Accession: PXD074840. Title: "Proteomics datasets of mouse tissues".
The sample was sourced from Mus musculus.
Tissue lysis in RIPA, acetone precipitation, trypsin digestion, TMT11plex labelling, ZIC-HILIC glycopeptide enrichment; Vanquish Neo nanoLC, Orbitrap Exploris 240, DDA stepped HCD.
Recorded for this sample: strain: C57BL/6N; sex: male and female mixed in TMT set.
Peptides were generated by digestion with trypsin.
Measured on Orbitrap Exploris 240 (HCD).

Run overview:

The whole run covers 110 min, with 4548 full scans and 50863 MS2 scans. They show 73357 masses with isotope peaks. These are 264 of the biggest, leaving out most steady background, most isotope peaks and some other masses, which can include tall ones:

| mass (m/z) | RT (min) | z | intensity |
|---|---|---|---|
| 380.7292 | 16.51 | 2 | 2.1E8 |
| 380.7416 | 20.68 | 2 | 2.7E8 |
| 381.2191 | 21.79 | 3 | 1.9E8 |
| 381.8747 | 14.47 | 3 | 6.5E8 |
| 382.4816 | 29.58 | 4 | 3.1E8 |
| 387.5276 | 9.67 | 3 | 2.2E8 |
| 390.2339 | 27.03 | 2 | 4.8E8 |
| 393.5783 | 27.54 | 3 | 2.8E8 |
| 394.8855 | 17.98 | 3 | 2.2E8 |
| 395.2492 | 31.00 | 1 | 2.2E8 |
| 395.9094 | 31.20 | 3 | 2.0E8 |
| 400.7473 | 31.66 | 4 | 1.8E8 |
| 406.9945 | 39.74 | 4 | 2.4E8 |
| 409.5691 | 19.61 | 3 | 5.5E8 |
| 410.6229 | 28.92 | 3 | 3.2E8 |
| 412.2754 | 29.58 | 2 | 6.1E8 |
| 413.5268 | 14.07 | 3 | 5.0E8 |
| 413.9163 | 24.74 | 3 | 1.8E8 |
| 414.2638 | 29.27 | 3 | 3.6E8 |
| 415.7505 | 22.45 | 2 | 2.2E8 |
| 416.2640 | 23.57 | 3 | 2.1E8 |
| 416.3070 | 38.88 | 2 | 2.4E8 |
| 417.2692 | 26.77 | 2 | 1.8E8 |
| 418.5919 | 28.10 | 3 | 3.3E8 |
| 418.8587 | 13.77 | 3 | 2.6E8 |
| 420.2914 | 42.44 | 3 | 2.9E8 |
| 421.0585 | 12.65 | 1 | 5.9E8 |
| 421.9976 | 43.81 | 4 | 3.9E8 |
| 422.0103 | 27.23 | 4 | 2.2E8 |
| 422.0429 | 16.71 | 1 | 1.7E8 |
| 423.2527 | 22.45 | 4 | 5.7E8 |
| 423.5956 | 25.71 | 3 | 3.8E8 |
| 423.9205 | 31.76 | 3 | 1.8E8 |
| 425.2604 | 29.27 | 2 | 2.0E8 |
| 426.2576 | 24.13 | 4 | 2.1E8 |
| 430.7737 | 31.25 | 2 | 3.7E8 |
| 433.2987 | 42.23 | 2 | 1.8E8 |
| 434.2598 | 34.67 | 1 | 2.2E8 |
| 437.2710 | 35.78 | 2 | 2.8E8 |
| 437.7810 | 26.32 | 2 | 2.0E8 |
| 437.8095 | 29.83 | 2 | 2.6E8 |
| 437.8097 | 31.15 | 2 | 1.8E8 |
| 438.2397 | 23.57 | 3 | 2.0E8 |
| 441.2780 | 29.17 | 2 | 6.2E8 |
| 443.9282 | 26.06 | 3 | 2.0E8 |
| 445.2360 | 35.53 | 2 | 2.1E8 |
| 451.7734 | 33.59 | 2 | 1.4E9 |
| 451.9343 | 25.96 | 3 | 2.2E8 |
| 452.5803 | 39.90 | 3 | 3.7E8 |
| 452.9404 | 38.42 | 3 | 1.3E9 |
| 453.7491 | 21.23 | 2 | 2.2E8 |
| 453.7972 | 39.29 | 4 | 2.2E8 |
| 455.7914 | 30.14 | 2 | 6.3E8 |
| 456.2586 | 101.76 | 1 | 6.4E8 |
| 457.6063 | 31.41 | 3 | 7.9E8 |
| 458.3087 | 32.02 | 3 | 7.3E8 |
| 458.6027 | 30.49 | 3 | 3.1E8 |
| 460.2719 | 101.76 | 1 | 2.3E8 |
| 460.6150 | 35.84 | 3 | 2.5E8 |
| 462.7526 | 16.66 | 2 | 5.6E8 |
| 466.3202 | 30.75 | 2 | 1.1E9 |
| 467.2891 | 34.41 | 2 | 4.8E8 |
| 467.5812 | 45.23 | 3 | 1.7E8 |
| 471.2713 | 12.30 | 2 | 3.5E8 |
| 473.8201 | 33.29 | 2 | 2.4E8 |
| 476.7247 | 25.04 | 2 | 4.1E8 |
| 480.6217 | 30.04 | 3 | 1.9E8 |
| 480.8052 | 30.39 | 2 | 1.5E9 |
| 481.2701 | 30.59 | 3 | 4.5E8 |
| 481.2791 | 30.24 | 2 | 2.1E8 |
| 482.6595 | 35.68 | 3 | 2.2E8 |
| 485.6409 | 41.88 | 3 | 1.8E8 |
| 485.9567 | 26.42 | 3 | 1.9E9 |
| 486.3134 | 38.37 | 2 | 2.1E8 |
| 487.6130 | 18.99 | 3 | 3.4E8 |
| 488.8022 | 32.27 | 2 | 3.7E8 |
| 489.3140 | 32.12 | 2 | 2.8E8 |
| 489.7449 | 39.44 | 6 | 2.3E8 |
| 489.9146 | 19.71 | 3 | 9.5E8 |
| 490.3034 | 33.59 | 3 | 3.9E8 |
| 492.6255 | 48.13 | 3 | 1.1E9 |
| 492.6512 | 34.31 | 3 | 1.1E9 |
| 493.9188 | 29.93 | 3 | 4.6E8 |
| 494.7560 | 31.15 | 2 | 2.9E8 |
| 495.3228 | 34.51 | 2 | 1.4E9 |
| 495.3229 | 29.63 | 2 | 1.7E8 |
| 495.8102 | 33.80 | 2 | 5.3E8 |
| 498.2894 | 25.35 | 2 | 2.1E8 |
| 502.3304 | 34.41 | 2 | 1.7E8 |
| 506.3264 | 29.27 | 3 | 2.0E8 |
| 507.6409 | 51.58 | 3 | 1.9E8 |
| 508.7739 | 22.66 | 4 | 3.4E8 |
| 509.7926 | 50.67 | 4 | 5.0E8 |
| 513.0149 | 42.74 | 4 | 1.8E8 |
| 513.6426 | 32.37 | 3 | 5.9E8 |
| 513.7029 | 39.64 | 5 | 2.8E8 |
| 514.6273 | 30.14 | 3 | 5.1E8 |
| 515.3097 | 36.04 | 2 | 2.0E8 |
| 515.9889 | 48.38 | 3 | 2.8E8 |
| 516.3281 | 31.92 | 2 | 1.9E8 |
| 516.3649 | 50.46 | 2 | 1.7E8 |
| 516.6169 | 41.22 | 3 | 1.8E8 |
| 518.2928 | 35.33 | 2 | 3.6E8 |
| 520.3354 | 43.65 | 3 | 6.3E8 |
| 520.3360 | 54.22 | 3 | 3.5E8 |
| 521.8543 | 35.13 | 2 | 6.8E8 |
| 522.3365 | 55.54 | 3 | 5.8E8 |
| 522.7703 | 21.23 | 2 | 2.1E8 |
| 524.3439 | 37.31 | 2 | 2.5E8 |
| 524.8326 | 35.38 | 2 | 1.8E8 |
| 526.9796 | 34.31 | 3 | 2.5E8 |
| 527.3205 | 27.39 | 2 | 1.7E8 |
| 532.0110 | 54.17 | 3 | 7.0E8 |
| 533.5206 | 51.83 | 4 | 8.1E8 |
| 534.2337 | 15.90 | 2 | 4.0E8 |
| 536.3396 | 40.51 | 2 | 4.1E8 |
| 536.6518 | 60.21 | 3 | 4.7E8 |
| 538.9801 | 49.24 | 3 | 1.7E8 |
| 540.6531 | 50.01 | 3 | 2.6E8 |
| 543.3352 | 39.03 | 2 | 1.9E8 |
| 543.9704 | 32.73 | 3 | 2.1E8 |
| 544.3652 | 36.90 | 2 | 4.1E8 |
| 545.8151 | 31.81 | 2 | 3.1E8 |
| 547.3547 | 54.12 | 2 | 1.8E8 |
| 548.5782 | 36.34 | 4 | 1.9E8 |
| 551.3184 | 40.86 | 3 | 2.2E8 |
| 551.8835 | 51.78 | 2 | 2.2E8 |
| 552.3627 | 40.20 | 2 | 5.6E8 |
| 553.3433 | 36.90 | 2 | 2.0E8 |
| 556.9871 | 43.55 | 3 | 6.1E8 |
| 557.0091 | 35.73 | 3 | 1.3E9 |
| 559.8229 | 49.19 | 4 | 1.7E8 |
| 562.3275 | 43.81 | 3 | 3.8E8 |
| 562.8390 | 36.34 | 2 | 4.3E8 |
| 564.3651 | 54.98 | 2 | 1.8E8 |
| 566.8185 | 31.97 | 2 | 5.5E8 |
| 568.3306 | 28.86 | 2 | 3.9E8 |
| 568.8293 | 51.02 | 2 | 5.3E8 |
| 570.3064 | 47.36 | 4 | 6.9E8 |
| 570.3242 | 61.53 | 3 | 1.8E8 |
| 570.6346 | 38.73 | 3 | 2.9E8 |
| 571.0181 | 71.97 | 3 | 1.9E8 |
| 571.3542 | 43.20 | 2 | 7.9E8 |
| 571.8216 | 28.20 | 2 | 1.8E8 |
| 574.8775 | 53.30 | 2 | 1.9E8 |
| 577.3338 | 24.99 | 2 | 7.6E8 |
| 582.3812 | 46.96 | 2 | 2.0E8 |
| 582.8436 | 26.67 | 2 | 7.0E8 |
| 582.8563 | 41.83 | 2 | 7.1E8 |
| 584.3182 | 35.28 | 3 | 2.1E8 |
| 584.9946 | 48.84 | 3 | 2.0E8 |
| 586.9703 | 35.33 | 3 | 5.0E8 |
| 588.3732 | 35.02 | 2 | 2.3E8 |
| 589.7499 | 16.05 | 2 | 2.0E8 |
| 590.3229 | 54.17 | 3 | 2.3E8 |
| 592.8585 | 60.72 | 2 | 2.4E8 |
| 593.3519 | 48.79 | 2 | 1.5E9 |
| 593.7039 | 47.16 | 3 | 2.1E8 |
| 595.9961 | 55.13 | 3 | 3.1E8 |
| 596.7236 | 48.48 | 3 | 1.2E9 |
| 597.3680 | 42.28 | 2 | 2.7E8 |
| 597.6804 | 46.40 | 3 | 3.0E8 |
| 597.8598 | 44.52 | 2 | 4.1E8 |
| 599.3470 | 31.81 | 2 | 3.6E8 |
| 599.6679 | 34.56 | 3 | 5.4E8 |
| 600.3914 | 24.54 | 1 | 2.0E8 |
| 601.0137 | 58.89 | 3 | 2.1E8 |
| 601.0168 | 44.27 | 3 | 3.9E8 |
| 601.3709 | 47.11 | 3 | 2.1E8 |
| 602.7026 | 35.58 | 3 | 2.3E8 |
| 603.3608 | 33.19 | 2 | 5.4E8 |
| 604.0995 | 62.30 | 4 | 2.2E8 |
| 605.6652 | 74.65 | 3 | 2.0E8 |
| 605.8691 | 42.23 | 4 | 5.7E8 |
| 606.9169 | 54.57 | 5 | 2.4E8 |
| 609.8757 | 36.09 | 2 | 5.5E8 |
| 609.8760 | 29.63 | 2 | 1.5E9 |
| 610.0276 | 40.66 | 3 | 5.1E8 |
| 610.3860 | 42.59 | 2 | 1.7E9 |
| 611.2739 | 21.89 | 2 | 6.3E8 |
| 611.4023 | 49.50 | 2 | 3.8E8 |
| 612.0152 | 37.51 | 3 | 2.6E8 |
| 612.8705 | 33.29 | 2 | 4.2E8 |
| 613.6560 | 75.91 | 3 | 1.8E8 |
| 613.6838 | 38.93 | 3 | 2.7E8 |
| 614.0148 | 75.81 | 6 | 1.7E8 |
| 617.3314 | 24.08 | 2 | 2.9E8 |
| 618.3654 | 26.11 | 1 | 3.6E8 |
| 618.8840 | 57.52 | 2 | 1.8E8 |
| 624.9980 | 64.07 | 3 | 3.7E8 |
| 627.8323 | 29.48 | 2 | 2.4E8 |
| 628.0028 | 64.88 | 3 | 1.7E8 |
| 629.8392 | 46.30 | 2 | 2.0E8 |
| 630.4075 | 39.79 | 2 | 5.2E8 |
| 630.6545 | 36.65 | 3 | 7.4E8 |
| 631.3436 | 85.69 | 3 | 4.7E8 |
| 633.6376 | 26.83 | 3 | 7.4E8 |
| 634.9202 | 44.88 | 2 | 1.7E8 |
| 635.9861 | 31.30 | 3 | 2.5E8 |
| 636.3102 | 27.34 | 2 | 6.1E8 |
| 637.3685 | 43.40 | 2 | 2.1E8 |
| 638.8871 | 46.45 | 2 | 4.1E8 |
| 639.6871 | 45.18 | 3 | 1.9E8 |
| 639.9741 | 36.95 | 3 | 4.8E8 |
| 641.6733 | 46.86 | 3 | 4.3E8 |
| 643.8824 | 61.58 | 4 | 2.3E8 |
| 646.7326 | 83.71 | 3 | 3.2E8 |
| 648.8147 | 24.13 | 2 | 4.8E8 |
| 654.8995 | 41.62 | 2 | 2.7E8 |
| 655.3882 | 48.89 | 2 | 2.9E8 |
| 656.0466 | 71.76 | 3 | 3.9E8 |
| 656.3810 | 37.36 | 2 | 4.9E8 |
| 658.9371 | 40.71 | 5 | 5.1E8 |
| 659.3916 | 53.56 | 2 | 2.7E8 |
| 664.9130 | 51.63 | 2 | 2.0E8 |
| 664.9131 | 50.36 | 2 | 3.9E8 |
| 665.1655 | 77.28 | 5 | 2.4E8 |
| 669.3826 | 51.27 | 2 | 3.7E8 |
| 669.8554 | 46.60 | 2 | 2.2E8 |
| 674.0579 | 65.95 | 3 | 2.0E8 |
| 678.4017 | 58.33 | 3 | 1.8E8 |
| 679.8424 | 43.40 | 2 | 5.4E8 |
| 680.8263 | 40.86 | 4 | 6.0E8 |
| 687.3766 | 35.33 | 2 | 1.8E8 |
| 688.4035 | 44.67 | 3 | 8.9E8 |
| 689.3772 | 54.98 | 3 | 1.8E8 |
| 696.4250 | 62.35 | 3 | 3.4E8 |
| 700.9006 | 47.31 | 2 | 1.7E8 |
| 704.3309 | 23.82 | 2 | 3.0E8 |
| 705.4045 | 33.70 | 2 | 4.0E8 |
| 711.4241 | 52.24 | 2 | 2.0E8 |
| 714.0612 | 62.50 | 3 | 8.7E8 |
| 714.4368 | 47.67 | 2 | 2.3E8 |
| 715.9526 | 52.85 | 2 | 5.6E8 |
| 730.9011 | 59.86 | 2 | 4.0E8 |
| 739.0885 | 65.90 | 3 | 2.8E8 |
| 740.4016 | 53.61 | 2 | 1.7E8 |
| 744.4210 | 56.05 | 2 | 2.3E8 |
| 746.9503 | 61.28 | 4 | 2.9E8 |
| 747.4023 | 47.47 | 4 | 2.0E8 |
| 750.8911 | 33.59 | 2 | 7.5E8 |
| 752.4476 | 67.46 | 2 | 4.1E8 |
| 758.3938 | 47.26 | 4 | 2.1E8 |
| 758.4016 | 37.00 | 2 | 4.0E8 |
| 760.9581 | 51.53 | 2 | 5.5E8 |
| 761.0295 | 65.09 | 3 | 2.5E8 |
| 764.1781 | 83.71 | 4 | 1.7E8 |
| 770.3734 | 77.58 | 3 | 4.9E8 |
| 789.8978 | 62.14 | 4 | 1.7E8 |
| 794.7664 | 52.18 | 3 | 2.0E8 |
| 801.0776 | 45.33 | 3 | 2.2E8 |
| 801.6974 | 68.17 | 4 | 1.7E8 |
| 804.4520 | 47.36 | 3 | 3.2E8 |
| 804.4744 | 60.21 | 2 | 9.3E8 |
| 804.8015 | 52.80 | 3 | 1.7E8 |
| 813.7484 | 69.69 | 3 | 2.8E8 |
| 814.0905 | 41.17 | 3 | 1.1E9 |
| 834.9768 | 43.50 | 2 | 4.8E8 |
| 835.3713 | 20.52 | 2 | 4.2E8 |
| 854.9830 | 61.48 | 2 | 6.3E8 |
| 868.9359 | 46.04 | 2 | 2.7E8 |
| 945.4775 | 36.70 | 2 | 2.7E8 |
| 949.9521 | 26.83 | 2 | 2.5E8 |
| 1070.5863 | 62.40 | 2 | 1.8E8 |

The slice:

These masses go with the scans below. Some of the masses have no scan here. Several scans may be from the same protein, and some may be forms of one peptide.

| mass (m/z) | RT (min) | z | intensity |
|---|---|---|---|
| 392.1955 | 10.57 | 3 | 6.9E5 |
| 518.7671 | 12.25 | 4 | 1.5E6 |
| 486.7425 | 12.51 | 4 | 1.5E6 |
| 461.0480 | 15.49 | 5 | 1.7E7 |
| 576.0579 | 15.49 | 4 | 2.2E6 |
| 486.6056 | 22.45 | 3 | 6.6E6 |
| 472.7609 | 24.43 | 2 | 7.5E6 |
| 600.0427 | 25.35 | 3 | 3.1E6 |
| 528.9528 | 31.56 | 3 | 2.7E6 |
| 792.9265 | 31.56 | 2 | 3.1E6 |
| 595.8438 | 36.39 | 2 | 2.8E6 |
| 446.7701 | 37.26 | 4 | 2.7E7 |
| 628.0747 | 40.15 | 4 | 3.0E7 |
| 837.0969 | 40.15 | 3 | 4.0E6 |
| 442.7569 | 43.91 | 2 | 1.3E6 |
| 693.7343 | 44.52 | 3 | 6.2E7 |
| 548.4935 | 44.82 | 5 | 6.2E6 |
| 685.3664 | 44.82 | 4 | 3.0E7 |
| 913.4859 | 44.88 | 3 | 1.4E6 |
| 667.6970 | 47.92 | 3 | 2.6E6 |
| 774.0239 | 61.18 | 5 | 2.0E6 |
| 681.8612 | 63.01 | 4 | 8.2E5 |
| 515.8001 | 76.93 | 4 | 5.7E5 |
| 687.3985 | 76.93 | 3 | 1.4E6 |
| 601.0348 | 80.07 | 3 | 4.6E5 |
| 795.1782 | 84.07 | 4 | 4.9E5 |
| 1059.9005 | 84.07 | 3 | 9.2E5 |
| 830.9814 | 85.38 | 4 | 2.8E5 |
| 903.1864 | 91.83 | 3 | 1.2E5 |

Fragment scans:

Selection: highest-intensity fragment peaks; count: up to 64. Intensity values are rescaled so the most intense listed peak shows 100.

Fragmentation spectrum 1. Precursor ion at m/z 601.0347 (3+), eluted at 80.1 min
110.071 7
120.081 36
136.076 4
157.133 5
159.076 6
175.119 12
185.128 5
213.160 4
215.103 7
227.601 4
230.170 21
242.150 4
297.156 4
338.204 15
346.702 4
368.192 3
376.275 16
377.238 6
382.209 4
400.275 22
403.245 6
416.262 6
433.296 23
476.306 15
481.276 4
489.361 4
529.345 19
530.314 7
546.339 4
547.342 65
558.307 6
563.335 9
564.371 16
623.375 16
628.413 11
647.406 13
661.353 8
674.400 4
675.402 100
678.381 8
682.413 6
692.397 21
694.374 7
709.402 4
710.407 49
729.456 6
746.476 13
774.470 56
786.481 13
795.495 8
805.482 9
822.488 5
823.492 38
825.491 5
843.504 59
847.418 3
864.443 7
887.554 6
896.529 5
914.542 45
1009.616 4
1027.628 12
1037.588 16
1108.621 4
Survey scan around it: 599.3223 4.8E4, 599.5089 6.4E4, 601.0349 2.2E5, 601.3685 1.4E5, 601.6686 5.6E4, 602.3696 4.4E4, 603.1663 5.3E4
Plausible peptides:
1) [TMT6plex]-GLFQVLAGGTVLQLR (confident, 99%)
Labelled peaks:
mz,ion
120.081,imm F
157.133,int(LA-28)
159.076,int(GT)
175.119,y1
185.128,int(LA)
213.160,int(VL)
230.170,whole tag
242.150,int(LQ)
400.275,b2
416.262,y3
529.345,y4
547.342,b3
628.413,y5
647.406,a4
675.402,b4
729.456,y6
746.476,a5
774.470,b5
786.481,y7
825.491,y8-18
843.504,y8
887.554,b6
896.529,y9-18
914.542,y9
1009.616,y10-18
1027.628,y10

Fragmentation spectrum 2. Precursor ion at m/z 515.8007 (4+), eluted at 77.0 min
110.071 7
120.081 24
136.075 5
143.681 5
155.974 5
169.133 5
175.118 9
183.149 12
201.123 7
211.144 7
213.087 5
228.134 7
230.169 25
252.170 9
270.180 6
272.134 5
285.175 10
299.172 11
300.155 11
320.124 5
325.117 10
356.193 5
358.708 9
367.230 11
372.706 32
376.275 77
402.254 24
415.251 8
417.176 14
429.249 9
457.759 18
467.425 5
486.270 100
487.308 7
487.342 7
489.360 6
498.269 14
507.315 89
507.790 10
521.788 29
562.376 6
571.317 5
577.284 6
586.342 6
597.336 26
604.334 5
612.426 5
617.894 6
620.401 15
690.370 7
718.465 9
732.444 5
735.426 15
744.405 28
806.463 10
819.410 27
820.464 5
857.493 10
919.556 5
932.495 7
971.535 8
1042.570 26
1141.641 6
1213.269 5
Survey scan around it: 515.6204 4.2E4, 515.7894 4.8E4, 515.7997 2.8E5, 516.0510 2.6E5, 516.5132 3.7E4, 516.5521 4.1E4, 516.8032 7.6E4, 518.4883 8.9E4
Plausible peptides:
1) [TMT6plex]-HMVFLGGAVLADIMK[TMT6plex] (confident, 99%)
Labelled peaks:
mz,ion
110.071,imm H
120.081,imm F
228.134,int(LGG)
230.169,whole tag
299.172,b3^2
300.155,int(LAD)
367.230,b1
372.706,b4^2
376.275,y1
429.249,b5^2
457.759,b6^2
486.270,b7^2
498.269,b2
507.315,y2
521.788,b8^2
571.317,b9^2
597.336,b3
620.401,y3
735.426,y4
744.405,b4
806.463,y5
857.493,b5
919.556,y6
971.535,b7
1042.570,b8
1141.641,b9

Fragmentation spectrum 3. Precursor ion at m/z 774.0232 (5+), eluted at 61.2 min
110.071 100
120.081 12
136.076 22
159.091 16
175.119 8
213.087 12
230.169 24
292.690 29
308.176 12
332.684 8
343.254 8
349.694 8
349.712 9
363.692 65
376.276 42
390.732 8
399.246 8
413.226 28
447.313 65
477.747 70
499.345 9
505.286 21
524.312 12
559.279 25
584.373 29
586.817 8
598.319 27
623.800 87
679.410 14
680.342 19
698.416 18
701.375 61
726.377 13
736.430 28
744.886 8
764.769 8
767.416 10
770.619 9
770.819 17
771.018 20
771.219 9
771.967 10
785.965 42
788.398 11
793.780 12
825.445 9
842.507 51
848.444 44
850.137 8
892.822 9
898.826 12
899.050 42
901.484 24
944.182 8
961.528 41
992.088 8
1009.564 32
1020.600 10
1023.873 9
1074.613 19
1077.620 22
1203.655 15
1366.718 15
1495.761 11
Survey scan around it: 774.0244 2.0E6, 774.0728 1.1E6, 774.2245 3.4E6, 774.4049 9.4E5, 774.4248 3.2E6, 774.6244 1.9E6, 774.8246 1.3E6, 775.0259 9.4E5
Plausible peptides:
1) [TMT6plex]-LGVTADDVK[TMT6plex]NVIIWGNHSSTQYPDVNHAK[TMT6plex] (confident, 99%)
Labelled peaks:
mz,ion
110.071,imm H
136.076,imm Y
159.091,imm W
213.087,int(PD)
230.169,whole tag
292.690,y3^2
343.254,b1
349.712,y4^2
376.276,y1
390.732,y5-17^2
399.246,y5^2
447.313,y2
499.345,b3
505.286,y7^2
584.373,y3
586.817,y8^2
679.410,b9^2
698.416,y4
701.375,y10^2
736.430,b10^2
744.886,y11^2
770.619,precursor-17^5
770.819,precursor-17^5 M+1
771.018,precursor-17^5 M+2
771.219,precursor-17^5 M+3
785.965,b11^2
788.398,y12^2
842.507,b12^2
898.826,b21^3
899.050,b13^2
901.484,b7
992.088,b14^2
1009.564,y7
1020.600,b15^2
1023.873,b24^3
1077.620,b16^2

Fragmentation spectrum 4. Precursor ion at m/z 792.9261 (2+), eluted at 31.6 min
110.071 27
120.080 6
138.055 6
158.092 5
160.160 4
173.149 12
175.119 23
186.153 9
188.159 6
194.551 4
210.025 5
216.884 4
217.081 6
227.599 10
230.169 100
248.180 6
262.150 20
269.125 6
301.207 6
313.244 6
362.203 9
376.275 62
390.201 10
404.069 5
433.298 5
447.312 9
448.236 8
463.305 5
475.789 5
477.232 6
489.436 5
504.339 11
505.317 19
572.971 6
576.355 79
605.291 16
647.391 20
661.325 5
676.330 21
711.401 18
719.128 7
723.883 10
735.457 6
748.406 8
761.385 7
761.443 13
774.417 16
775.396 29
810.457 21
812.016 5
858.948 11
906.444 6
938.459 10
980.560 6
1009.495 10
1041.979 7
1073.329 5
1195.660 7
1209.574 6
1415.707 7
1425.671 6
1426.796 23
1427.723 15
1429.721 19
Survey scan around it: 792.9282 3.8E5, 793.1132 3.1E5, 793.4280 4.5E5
Plausible peptides:
1) [TMT6plex]-C[Carbamidomethyl]SQAVYAAEK[TMT6plex] (confident, 99%)
Labelled peaks:
mz,ion
230.169,whole tag
362.203,a1
376.275,y1
390.201,b1
477.232,b2
505.317,y2
576.355,y3
605.291,b3
647.391,y4
676.330,b4
775.396,b5
810.457,y5
938.459,b6
980.560,y7
1009.495,b7
1195.660,y9
1209.574,b9

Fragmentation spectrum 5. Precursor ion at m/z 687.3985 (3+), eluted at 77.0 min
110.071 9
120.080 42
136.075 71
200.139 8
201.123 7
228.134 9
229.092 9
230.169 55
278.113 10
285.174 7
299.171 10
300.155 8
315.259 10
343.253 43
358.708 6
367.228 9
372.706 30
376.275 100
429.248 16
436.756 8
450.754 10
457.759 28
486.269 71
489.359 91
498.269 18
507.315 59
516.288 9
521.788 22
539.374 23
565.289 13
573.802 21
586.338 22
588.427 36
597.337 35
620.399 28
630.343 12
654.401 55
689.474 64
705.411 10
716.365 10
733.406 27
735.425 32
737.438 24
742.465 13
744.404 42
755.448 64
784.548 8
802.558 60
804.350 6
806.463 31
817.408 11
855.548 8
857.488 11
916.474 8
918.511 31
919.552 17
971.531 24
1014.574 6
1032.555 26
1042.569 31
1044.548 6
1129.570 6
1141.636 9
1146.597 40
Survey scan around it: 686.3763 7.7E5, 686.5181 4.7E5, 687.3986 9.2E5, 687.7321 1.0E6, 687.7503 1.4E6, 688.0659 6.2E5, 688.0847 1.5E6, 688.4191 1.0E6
Same neutral mass as scan 2, in a different charge state and at about the same time. Shared peaks include scan 2's b8^2, b9, y1, y2, y3, y4, y5 and y6.
Plausible peptides:
1) [TMT6plex]-HMVFLGGAVLADIMK[TMT6plex] (confident, 99%)
Labelled peaks:
mz,ion
110.071,imm H
120.080,imm F
228.134,int(LGG)
230.169,whole tag
299.171,b3^2
300.155,int(LAD)
367.228,b1
372.706,b4^2
376.275,y1
429.248,b5^2
457.759,b6^2
486.269,b7^2
498.269,b2
507.315,y2
521.788,b8^2
597.337,b3
620.399,y3
735.425,y4
744.404,b4
806.463,y5
857.488,b5
919.552,y6
971.531,b7
1014.574,a8
1042.569,b8
1141.636,b9
Likely also present: [TMT6plex]-IPVDTYNNILTVLK[TMT6plex] (3+, m/z 687.75): y2 489.359, b3 539.374, y3 588.427, b4 654.401, y4 689.474, b5 755.448, y5 802.558, b6 918.511, b7 1032.555, b8 1146.597

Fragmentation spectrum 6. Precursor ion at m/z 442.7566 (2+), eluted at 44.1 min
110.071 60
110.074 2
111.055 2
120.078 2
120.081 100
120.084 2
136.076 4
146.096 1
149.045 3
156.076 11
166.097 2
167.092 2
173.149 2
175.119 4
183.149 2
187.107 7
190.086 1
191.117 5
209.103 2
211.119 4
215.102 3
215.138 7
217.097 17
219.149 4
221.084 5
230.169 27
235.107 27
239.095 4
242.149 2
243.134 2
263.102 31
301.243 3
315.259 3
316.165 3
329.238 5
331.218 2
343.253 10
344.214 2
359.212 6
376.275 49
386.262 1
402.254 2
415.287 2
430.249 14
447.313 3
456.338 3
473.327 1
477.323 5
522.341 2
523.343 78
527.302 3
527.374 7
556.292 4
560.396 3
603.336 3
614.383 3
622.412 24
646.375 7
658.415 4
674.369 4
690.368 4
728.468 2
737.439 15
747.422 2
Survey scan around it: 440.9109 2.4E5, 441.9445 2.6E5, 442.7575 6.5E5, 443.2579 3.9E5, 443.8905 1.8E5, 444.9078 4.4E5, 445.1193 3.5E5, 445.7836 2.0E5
Plausible peptides: no reliable match

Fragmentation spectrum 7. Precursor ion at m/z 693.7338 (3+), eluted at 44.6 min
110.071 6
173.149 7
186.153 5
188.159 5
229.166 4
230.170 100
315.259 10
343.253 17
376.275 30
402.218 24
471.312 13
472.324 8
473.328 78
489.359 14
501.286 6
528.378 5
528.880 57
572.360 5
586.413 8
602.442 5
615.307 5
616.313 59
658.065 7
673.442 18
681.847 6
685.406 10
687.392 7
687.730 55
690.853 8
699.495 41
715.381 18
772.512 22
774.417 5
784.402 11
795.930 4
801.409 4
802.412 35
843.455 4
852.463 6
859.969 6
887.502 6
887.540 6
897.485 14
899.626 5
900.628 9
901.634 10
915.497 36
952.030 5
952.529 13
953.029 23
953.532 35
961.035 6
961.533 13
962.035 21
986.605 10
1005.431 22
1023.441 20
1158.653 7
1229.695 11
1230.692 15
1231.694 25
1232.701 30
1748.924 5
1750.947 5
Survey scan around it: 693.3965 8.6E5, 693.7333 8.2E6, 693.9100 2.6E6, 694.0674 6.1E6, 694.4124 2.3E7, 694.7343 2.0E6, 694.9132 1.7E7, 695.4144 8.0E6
Plausible peptides: not identified

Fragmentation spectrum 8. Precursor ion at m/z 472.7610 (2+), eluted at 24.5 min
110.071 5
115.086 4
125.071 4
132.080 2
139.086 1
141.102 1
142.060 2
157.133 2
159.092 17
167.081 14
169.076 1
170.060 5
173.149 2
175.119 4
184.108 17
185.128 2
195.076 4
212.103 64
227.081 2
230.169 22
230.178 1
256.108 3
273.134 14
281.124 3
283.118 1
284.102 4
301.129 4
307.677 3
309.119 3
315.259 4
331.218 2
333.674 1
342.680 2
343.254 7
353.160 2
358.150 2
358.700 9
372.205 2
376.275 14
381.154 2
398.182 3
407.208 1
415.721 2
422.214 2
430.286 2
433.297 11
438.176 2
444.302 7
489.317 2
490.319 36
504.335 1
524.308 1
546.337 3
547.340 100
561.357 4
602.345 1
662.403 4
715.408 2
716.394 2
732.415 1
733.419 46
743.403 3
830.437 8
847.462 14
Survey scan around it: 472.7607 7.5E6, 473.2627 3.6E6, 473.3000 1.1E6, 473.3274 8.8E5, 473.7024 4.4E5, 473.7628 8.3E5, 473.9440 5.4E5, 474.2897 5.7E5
Plausible peptides:
1) PNWGGGK[TMT6plex] (confident, 99%)
Labelled peaks:
mz,ion
159.092,imm W
184.108,a2
195.076,b2-17
212.103,b2
230.169,whole tag
273.134,int(NW-28)
301.129,int(NW)
358.150,int(NWG)
358.700,y5-17^2
376.275,y1
381.154,b3-17
398.182,b3
415.721,y6-17^2
433.297,y2
438.176,b4-17
490.319,y3
547.340,y4
716.394,y5-17
733.419,y5
830.437,y6-17
847.462,y6

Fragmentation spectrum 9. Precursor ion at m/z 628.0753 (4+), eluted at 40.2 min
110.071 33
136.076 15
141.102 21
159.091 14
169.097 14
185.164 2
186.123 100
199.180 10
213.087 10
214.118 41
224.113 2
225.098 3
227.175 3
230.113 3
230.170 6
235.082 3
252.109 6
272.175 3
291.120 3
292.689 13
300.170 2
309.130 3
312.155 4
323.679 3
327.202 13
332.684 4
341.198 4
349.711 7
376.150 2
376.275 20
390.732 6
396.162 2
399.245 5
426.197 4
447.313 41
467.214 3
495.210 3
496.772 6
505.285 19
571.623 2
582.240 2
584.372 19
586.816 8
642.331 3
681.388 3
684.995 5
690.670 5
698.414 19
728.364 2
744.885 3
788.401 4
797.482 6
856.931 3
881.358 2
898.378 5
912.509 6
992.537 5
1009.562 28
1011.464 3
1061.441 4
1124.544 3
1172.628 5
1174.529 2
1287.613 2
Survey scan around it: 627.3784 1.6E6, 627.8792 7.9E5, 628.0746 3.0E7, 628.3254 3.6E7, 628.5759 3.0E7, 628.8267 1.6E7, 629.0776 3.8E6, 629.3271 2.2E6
Against scan 3, the neutral mass is about 1356.81 Da lighter. Shared peaks include that scan's y4, y4^2, y5^2, y7, y7^2, y8^2, y11^2 and y12^2.
Plausible peptides:
1) NVIIWGNHSSTQYPDVNHAK[TMT6plex] (confident, 99%)
Labelled peaks:
mz,ion
110.071,imm H
136.076,imm Y
159.091,imm W
186.123,a2
199.180,int(II-28)
213.087,int(PD)
214.118,b2
224.113,int(NH-28)
225.098,int(HS)
227.175,int(II)
230.113,int(TQ)
230.170,whole tag
252.109,int(NH)
272.175,int(IW-28)
292.689,y3^2
300.170,int(IW)
309.130,int(GNH)
312.155,int(PDV)
327.202,b3
341.198,y4-17^2
349.711,y4^2
376.150,int(YPD)
376.275,y1
390.732,y5-17^2
396.162,int(GNHS)
399.245,y5^2
426.197,int(PDVN)
447.313,y2
495.210,int(WGNH)
496.772,y7-17^2
505.285,y7^2
571.623,y13^3
584.372,y3
586.816,y8^2
642.331,y9-17^2
681.388,y4-17
690.670,y16^3
698.414,y4
728.364,y17^3
744.885,y11^2
788.401,y12^2
797.482,y5
856.931,y13^2
912.509,y6
992.537,y7-17
1009.562,y7
1172.628,y8

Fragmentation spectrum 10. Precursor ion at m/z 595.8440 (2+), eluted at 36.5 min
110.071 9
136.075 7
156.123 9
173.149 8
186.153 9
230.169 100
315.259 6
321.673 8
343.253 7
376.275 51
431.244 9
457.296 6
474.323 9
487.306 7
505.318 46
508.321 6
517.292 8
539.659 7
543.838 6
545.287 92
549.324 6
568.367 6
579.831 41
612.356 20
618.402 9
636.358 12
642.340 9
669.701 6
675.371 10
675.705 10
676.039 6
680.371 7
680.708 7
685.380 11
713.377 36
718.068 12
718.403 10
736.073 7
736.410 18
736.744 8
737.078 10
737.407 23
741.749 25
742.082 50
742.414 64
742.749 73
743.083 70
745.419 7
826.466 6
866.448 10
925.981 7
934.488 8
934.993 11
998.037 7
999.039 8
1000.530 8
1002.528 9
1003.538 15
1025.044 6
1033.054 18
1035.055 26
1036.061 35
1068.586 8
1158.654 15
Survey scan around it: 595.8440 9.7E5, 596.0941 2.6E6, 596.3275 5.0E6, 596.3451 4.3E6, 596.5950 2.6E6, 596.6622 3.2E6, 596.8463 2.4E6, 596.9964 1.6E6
Plausible peptides:
1) [TMT6plex]-GGDNLEK[TMT6plex] (fairly confident, 90%)
Labelled peaks:
mz,ion
230.169,whole tag
376.275,y1
431.244,a3
487.306,y2-18
505.318,y2
618.402,y3

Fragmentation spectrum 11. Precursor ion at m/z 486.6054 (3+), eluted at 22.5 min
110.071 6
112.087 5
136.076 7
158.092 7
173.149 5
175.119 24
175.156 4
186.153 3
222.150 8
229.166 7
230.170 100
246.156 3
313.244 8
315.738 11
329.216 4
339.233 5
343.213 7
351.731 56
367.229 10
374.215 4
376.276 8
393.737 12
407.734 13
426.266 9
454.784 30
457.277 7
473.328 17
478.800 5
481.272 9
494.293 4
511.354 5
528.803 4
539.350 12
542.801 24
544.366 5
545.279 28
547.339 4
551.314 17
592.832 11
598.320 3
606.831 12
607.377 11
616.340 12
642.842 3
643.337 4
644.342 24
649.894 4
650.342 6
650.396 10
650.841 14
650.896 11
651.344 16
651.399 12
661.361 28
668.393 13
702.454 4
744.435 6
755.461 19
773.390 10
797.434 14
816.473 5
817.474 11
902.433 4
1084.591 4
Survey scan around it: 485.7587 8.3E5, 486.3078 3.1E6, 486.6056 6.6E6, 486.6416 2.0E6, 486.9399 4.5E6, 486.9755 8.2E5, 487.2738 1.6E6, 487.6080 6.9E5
Plausible peptides:
1) [TMT6plex]-GRLEEVGNQAR (confident, 99%)
Labelled peaks:
mz,ion
112.087,imm R-17
158.092,y1-17
175.119,y1
222.150,b2^2
230.170,whole tag
246.156,y2
343.213,b4^2
374.215,y3
407.734,b5^2
426.266,b2-17
539.350,b3-17
542.801,b8^2
545.279,y5
598.320,b9-17^2
606.831,b9^2
644.342,y6
668.393,b4-17
773.390,y7
797.434,b5-17
902.433,y8
1084.591,b8

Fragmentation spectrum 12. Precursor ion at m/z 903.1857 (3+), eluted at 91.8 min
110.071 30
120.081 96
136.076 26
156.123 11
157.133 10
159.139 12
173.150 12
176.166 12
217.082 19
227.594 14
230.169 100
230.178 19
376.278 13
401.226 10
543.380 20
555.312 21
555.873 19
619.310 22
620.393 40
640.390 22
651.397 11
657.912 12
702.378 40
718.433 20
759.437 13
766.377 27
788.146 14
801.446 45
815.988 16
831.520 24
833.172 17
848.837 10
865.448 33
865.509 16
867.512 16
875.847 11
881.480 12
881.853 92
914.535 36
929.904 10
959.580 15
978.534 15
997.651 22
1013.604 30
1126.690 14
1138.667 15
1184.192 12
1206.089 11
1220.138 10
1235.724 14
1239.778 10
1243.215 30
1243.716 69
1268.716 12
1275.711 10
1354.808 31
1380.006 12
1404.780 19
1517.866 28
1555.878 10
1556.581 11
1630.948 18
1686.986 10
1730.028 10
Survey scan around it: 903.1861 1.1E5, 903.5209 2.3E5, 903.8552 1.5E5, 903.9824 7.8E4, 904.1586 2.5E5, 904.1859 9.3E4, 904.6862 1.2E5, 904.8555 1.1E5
Plausible peptides:
1) [TMT6plex]-GM[Oxidation]GGAFVLVLYDEIK[TMT6plex]K[TMT6plex]YT (confident, 99%)
Labelled peaks:
mz,ion
120.081,imm F
136.076,imm Y
230.169,whole tag
555.312,b5-64
555.873,y5^2
619.310,b5
620.393,y6^2
640.390,y3
702.378,b6-64
759.437,y8^2
766.377,b6
801.446,b7-64
815.988,y9^2
865.448,b7
865.509,y10^2
881.853,precursor-64^3
914.535,b8-64
978.534,b8
997.651,y4
1013.604,b9-64
1126.690,b10-64
1239.778,y6
1354.808,y7
1404.780,b12-64
1517.866,y8
1630.948,y9
1730.028,y10

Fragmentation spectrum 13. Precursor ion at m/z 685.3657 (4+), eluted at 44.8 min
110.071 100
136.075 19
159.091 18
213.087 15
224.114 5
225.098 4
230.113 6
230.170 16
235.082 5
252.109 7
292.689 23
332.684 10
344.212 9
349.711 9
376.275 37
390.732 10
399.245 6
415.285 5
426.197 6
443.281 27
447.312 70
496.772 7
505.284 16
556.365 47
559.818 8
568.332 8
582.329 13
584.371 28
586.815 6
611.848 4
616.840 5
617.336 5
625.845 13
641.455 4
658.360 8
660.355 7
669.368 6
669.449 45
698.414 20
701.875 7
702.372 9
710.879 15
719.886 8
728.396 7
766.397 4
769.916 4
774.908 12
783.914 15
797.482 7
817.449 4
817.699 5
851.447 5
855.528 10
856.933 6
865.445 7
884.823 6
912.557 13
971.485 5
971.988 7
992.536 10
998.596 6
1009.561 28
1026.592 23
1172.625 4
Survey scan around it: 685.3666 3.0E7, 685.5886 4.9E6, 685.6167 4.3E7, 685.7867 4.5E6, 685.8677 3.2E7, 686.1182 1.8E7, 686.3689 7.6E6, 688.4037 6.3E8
Against scan 9, the neutral mass is about 229.16 Da heavier. The peaks in common include scan 9's y4^2, y5, y5^2, y7, y7^2, y8, y8^2 and y13^2. Moved by the same mass: scan 9's b2 to 443.281, b3 to 556.365.
Plausible peptides:
1) [TMT6plex]-NVIIWGNHSSTQYPDVNHAK[TMT6plex] (confident, 99%)
Labelled peaks:
mz,ion
110.071,imm H
136.075,imm Y
159.091,imm W
213.087,int(PD)
224.114,int(NH-28)
225.098,int(HS)
230.113,int(TQ)
230.170,whole tag
252.109,int(NH)
292.689,y3^2
344.212,b1
349.711,y4^2
376.275,y1
390.732,y5-17^2
399.245,y5^2
415.285,a2
426.197,int(PDVN)
443.281,b2
447.312,y2
496.772,y7-17^2
505.284,y7^2
556.365,b3
582.329,b8^2
584.371,y3
586.815,y8^2
616.840,b9-18^2
617.336,b9-17^2
625.845,b9^2
641.455,a4
660.355,b10-18^2
669.368,b10^2
669.449,b4
698.414,y4
710.879,b11-18^2
719.886,b11^2
774.908,b12-18^2
783.914,b12^2
797.482,y5
855.528,b5
856.933,y13^2
865.445,b13^2
912.557,b6
971.485,b15^2
971.988,b15^2 M+1
992.536,y7-17
998.596,a7
1009.561,y7
1026.592,b7
1172.625,y8

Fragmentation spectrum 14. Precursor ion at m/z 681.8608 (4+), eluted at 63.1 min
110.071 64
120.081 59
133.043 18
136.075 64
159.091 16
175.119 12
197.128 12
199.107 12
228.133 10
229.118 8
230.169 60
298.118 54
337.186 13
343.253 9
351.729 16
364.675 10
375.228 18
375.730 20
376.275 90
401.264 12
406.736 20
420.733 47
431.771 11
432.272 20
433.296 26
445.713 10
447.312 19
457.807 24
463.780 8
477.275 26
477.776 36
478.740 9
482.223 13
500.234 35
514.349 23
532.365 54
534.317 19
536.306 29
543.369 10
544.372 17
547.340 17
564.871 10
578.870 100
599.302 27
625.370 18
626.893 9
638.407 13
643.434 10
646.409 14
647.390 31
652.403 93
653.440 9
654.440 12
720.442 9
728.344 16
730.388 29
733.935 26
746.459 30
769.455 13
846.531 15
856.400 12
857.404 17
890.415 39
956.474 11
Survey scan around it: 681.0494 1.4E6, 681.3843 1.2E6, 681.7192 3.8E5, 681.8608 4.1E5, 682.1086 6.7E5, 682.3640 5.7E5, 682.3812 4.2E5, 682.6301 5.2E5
Plausible peptides: none found

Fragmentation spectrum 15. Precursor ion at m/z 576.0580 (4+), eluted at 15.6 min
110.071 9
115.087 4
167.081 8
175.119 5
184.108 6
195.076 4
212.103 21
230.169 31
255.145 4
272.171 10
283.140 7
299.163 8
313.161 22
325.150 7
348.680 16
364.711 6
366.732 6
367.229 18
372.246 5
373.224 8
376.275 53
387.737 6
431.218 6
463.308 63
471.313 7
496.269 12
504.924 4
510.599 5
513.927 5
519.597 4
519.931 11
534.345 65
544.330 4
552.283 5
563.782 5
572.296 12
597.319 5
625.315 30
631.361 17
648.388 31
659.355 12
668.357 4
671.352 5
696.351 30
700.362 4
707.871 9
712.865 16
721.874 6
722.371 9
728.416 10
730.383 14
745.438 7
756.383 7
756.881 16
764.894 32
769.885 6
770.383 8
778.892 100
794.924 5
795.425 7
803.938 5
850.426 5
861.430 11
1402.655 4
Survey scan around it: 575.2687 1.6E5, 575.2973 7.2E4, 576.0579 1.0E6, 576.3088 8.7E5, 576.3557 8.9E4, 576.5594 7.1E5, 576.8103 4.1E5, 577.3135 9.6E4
Plausible peptides:
1) [TMT6plex]-HEEAPGHRPTTNPNASK[TMT6plex] (confident, 99%)
Labelled peaks:
mz,ion
110.071,imm H
184.108,int(NP-28)
212.103,int(NP)
230.169,whole tag
283.140,int(PNA)
313.161,b3^2
348.680,b4^2
364.711,y5-17^2
367.229,b1
373.224,y5^2
376.275,y1
463.308,y2
496.269,b2
519.597,b12^3
534.345,y3
563.782,b8-17^2
572.296,b8^2
597.319,a3
625.315,b3
631.361,y4-17
648.388,y4
668.357,a4
671.352,b10^2
696.351,b4
712.865,b11-18^2
721.874,b11^2
722.371,b11^2 M+1
728.416,y5-17
745.438,y5
769.885,b12-18^2
770.383,b12-17^2
778.892,b12^2
794.924,y13-17^2
795.425,y13-17^2 M+1
850.426,b6

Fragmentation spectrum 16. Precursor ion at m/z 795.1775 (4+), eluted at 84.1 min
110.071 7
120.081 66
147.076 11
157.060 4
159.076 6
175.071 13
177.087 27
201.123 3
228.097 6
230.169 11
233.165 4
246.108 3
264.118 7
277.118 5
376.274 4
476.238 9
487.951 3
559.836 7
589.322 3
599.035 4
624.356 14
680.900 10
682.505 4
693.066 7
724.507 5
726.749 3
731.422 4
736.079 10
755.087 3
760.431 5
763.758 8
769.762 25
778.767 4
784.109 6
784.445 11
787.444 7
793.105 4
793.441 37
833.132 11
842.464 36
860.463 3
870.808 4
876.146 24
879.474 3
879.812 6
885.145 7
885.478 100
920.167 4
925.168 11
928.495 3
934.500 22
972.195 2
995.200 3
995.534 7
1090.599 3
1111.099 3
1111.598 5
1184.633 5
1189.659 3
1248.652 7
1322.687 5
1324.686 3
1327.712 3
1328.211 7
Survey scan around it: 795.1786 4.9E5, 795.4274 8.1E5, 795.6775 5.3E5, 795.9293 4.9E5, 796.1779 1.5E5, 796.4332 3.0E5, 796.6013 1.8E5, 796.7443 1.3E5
Plausible peptides:
1) [TMT6plex]-MDLTAK[TMT6plex]ELTEEK[TMT6plex]ETAFEFLSSA (confident, 99%)
Labelled peaks:
mz,ion
120.081,imm F
147.076,int(SS-28)
157.060,int(SS-18)
159.076,y2-18
175.071,int(SS)
177.087,y2
201.123,int(LS)
230.169,whole tag
246.108,y3-18
264.118,y3
277.118,int(FE)
476.238,b2
559.836,b6^2
589.322,b3
624.356,b7^2
680.900,b8^2
693.066,b12^3
731.422,b9^2
736.079,b13^3
769.762,b14^3
793.441,b15^3
842.464,b16^3
860.463,b11^2
885.478,b17^3
934.500,b18^3
972.195,b19^3
1189.659,b15^2
1327.712,b17^2
1328.211,b17^2 M+1

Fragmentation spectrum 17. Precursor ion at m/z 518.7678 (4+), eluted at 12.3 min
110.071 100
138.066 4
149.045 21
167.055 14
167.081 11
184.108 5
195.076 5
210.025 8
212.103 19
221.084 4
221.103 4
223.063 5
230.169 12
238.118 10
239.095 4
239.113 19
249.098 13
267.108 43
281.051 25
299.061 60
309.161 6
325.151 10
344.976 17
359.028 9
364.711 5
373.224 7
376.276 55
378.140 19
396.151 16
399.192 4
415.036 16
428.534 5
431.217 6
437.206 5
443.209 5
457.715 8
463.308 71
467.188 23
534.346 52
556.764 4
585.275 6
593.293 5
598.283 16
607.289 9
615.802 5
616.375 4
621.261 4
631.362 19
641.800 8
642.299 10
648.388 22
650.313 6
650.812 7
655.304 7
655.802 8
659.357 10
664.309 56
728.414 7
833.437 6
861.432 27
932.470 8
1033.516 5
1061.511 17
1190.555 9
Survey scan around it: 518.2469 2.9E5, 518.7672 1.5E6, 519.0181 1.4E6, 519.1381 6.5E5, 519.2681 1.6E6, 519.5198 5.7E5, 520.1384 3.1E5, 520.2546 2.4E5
Relative to scan 15, the neutral mass is about 229.16 Da lighter. Recurring here: scan 15's y1, y2, y3, y4 and y5^2. Shifted by that mass, divided by the ion's charge: scan 15's b2 to 267.108, b3 to 396.151, b4 to 467.188, b6 to 621.261, b8^2 to 457.715.
Plausible peptides:
1) HEEAPGHRPTTNPNASK[TMT6plex] (confident, 99%)
Labelled peaks:
mz,ion
110.071,imm H
184.108,int(NP-28)
212.103,int(NP)
230.169,whole tag
239.113,a2
249.098,b2-18
267.108,b2
364.711,y5-17^2
373.224,y5^2
376.276,y1
378.140,b3-18
396.151,b3
443.209,b12^3
457.715,b8^2
463.308,y2
467.188,b4
534.346,y3
556.764,b10^2
598.283,b11-18^2
607.289,b11^2
621.261,b6
631.362,y4-17
648.388,y4
655.304,b12-18^2
655.802,b12-17^2
664.309,b12^2
728.414,y5-17

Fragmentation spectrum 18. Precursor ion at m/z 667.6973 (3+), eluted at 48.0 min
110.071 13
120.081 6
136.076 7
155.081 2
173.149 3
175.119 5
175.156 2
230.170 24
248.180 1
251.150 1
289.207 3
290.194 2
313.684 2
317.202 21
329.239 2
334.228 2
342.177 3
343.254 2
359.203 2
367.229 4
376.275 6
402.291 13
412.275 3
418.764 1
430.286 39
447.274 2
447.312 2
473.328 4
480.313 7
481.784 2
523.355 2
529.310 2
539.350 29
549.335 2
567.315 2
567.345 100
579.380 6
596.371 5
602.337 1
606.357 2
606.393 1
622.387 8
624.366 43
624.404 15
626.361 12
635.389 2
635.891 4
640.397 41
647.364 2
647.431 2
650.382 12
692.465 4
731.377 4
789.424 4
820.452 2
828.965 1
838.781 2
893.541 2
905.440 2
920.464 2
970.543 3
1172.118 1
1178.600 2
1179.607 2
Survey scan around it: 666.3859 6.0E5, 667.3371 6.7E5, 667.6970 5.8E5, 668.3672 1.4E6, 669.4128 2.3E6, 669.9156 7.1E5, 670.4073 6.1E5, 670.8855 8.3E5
Plausible peptides:
1) [TMT6plex]-HIVLSGGSTMYPGLPSR (confident, 99%)
Labelled peaks:
mz,ion
110.071,imm H
136.076,imm Y
175.119,y1
230.170,whole tag
290.194,b3^2
313.684,y6^2
342.177,y3-17
359.203,y3
367.229,b1
418.764,b6^2
447.274,b7^2
480.313,b2
481.784,b8-18^2
529.310,y5
579.380,b3
626.361,y6
692.465,b4
789.424,y7
893.541,b7
920.464,y8

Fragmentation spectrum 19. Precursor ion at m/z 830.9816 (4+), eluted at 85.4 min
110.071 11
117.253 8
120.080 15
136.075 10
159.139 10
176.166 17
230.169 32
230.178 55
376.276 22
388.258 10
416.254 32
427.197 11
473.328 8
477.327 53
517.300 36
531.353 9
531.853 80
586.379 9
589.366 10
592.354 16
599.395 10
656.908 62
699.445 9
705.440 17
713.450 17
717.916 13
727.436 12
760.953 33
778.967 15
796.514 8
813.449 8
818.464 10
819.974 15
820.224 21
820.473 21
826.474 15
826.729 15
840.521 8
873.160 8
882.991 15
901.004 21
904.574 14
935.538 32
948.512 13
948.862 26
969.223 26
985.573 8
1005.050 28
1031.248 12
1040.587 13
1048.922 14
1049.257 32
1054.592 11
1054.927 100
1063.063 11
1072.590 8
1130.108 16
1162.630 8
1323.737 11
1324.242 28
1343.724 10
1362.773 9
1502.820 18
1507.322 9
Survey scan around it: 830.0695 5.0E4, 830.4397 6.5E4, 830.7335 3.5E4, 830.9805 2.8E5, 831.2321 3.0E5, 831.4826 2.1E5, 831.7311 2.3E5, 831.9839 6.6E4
Plausible peptides:
1) [TMT6plex]-WTPIIK[TMT6plex]DIMEDTIEDK[TMT6plex]LDTK[TMT6plex] (fairly confident, 90%)
Labelled peaks:
mz,ion
230.169,whole tag
376.276,y1
388.258,a1
416.254,b1
477.327,y2
517.300,b2
531.853,y5^2
586.379,int(IK[TMT6plex]D)
589.366,y6^2
592.354,y3
599.395,b6^2
656.908,b7^2
699.445,a4
705.440,y4
713.450,b8^2
727.436,b4
760.953,y9^2
778.967,b9^2
796.514,int(PIIK[TMT6plex]D)
818.464,y10^2
826.474,precursor-18^4
826.729,precursor-17^4
840.521,b5
882.991,y11^2
901.004,b11^2
935.538,y18^3
948.512,y12^2
948.862,b18^3
969.223,y19^3
1005.050,y13^2
1072.590,b14^2
1130.108,b15^2

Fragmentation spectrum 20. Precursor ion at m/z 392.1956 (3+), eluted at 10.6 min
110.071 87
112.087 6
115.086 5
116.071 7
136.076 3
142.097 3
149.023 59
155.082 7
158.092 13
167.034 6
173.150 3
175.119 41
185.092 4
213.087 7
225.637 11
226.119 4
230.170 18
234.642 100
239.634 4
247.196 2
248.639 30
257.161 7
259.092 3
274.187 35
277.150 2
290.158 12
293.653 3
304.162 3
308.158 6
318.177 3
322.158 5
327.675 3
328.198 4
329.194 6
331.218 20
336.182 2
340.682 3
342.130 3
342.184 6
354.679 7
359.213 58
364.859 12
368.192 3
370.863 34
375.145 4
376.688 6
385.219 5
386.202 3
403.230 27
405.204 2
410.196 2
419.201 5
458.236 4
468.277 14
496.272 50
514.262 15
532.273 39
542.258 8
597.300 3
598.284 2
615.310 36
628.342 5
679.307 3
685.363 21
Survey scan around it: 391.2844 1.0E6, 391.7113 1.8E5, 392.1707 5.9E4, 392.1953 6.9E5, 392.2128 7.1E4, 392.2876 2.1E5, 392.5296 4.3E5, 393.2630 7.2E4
Plausible peptides:
1) [TMT6plex]-EHM[Oxidation]EEVR (confident, 99%)
Labelled peaks:
mz,ion
110.071,imm H
112.087,imm R-17
158.092,y1-17
175.119,y1
230.170,whole tag
239.634,b2-18^2
248.639,b2^2
257.161,y2-17
259.092,int(EE)
274.187,y2
322.158,b3^2
331.218,a1
359.213,b1
370.863,precursor-64^3
385.219,y3-18
386.202,y3-17
403.230,y3
468.277,a2
496.272,b2
514.262,y4-18
532.273,y4
615.310,a3
679.307,y5

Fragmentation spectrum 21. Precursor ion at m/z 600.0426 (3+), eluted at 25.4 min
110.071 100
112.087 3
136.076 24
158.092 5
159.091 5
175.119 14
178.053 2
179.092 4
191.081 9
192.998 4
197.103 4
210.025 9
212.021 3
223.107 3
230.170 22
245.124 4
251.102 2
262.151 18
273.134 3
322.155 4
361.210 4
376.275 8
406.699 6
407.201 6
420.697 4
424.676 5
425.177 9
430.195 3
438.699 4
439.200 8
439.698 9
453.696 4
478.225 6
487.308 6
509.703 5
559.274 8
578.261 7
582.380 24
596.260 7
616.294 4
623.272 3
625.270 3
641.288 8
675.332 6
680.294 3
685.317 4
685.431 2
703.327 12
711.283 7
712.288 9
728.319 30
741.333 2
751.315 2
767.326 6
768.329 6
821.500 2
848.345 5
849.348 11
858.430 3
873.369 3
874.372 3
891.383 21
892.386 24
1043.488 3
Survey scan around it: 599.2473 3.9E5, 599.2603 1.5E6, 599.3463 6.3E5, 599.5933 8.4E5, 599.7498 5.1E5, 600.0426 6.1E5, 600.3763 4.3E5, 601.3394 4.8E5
Plausible peptides: no confident match

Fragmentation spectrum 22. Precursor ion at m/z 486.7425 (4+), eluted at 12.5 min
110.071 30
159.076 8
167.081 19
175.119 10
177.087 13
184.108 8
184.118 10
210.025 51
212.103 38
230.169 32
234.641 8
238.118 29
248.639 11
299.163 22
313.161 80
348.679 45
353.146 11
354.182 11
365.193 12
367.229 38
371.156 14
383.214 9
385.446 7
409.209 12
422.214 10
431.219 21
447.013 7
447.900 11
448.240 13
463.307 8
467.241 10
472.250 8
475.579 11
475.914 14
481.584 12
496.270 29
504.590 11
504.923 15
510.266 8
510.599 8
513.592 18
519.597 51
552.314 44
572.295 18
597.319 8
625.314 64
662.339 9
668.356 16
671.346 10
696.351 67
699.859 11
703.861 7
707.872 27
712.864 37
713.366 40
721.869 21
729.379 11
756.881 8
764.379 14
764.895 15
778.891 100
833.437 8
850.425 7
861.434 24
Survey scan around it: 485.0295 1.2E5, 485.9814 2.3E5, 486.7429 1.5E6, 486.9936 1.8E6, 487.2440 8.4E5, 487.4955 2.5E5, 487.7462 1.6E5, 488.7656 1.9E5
Against scan 15, the neutral mass is about 357.26 Da lighter. Recurring here: that scan's b4, b4^2, b6, b8^2, b10^2, b11^2, b12^2 and b12^3. Moved by the same mass: that scan's y3 to 177.087 (y2 here).
Plausible peptides:
1) [TMT6plex]-HEEAPGHRPTTNPNAS (confident, 99%)
Labelled peaks:
mz,ion
110.071,imm H
159.076,y2-18
177.087,y2
184.108,int(NP-28)
184.118,b1^2
212.103,int(NP)
230.169,whole tag
248.639,b2^2
313.161,b3^2
348.679,b4^2
367.229,b1
371.156,y4-17
447.900,b10^3
448.240,int(PGHR)
481.584,b11^3
496.270,b2
519.597,b12^3
572.295,b8^2
597.319,a3
625.314,b3
662.339,b10-18^2
668.356,a4
671.346,b10^2
696.351,b4
712.864,b11-18^2
713.366,b11-18^2 M+1
721.869,b11^2
778.891,b12^2
850.425,b6

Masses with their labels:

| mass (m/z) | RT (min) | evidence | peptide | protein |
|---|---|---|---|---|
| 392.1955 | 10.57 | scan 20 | [TMT6plex]-EHM[Oxidation]EEVR | Apoe |
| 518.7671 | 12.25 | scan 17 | HEEAPGHRPTTNPNASK[TMT6plex] | Csrp1 |
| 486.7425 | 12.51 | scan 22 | [TMT6plex]-HEEAPGHRPTTNPNAS | Csrp1 |
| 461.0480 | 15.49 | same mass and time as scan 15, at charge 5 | [TMT6plex]-HEEAPGHRPTTNPNASK[TMT6plex] | Csrp1 |
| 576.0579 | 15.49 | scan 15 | [TMT6plex]-HEEAPGHRPTTNPNASK[TMT6plex] | Csrp1 |
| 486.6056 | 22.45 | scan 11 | [TMT6plex]-GRLEEVGNQAR | Apoe |
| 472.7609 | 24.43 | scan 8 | PNWGGGK[TMT6plex] | Csrp1 |
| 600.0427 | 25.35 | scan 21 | unknown | - |
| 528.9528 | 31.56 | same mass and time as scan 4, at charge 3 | [TMT6plex]-C[Carbamidomethyl]SQAVYAAEK[TMT6plex] | Csrp1 |
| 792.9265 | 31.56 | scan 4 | [TMT6plex]-C[Carbamidomethyl]SQAVYAAEK[TMT6plex] | Csrp1 |
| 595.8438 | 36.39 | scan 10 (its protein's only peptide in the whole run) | [TMT6plex]-GGDNLEK[TMT6plex] | Uncharacterized protein C4orf54 homolog (E0CYV9) (rests on one peptide) |
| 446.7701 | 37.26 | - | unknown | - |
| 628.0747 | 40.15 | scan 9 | NVIIWGNHSSTQYPDVNHAK[TMT6plex] | Mdh1 |
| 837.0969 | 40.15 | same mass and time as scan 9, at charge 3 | NVIIWGNHSSTQYPDVNHAK[TMT6plex] | Mdh1 |
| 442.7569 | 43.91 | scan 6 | unknown | - |
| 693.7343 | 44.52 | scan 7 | unknown | - |
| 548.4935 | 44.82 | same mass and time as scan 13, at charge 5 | [TMT6plex]-NVIIWGNHSSTQYPDVNHAK[TMT6plex] | Mdh1 |
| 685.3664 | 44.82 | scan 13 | [TMT6plex]-NVIIWGNHSSTQYPDVNHAK[TMT6plex] | Mdh1 |
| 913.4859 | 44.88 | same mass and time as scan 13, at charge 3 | [TMT6plex]-NVIIWGNHSSTQYPDVNHAK[TMT6plex] | Mdh1 |
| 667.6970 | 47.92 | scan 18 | [TMT6plex]-HIVLSGGSTMYPGLPSR | Actr2 |
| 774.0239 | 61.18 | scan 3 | [TMT6plex]-LGVTADDVK[TMT6plex]NVIIWGNHSSTQYPDVNHAK[TMT6plex] | Mdh1 |
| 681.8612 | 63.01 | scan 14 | unknown | - |
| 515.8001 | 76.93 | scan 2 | [TMT6plex]-HMVFLGGAVLADIMK[TMT6plex] | Actr2 |
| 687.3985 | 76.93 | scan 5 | [TMT6plex]-HMVFLGGAVLADIMK[TMT6plex] | Actr2 |
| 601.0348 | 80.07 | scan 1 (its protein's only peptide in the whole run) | [TMT6plex]-GLFQVLAGGTVLQLR | C1qa (rests on one peptide) |
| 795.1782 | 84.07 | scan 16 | [TMT6plex]-MDLTAK[TMT6plex]ELTEEK[TMT6plex]ETAFEFLSSA | Mdh1 |
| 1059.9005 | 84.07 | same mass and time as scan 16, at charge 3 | [TMT6plex]-MDLTAK[TMT6plex]ELTEEK[TMT6plex]ETAFEFLSSA | Mdh1 |
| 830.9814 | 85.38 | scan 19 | [TMT6plex]-WTPIIK[TMT6plex]DIMEDTIEDK[TMT6plex]LDTK[TMT6plex] | Stxbp1 |
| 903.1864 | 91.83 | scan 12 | [TMT6plex]-GM[Oxidation]GGAFVLVLYDEIK[TMT6plex]K[TMT6plex]YT | Slc25a5 |

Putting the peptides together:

- Scans 2, 5 and 18: 2 peptides of Actin-related protein 2 (Actr2, P61161). These scans cover residues 300-316 and 352-366 of its 394 residues.
- Scans 3, 9, 13 and 16: 3 peptides of Malate dehydrogenase, cytoplasmic (Mdh1, P14152). These scans cover residues 171-199 and 313-334 of its 334 residues.
- Scans 4, 8, 15, 17 and 22: 4 peptides of Cysteine and glycine-rich protein 1 (Csrp1, P97315). These scans cover residues 2-8, 92-108 and 122-131 of its 193 residues.
- Scans 11 and 20: 2 peptides of Apolipoprotein E (Apoe, P08226). These scans cover residues 226-236 and 244-250 of its 311 residues.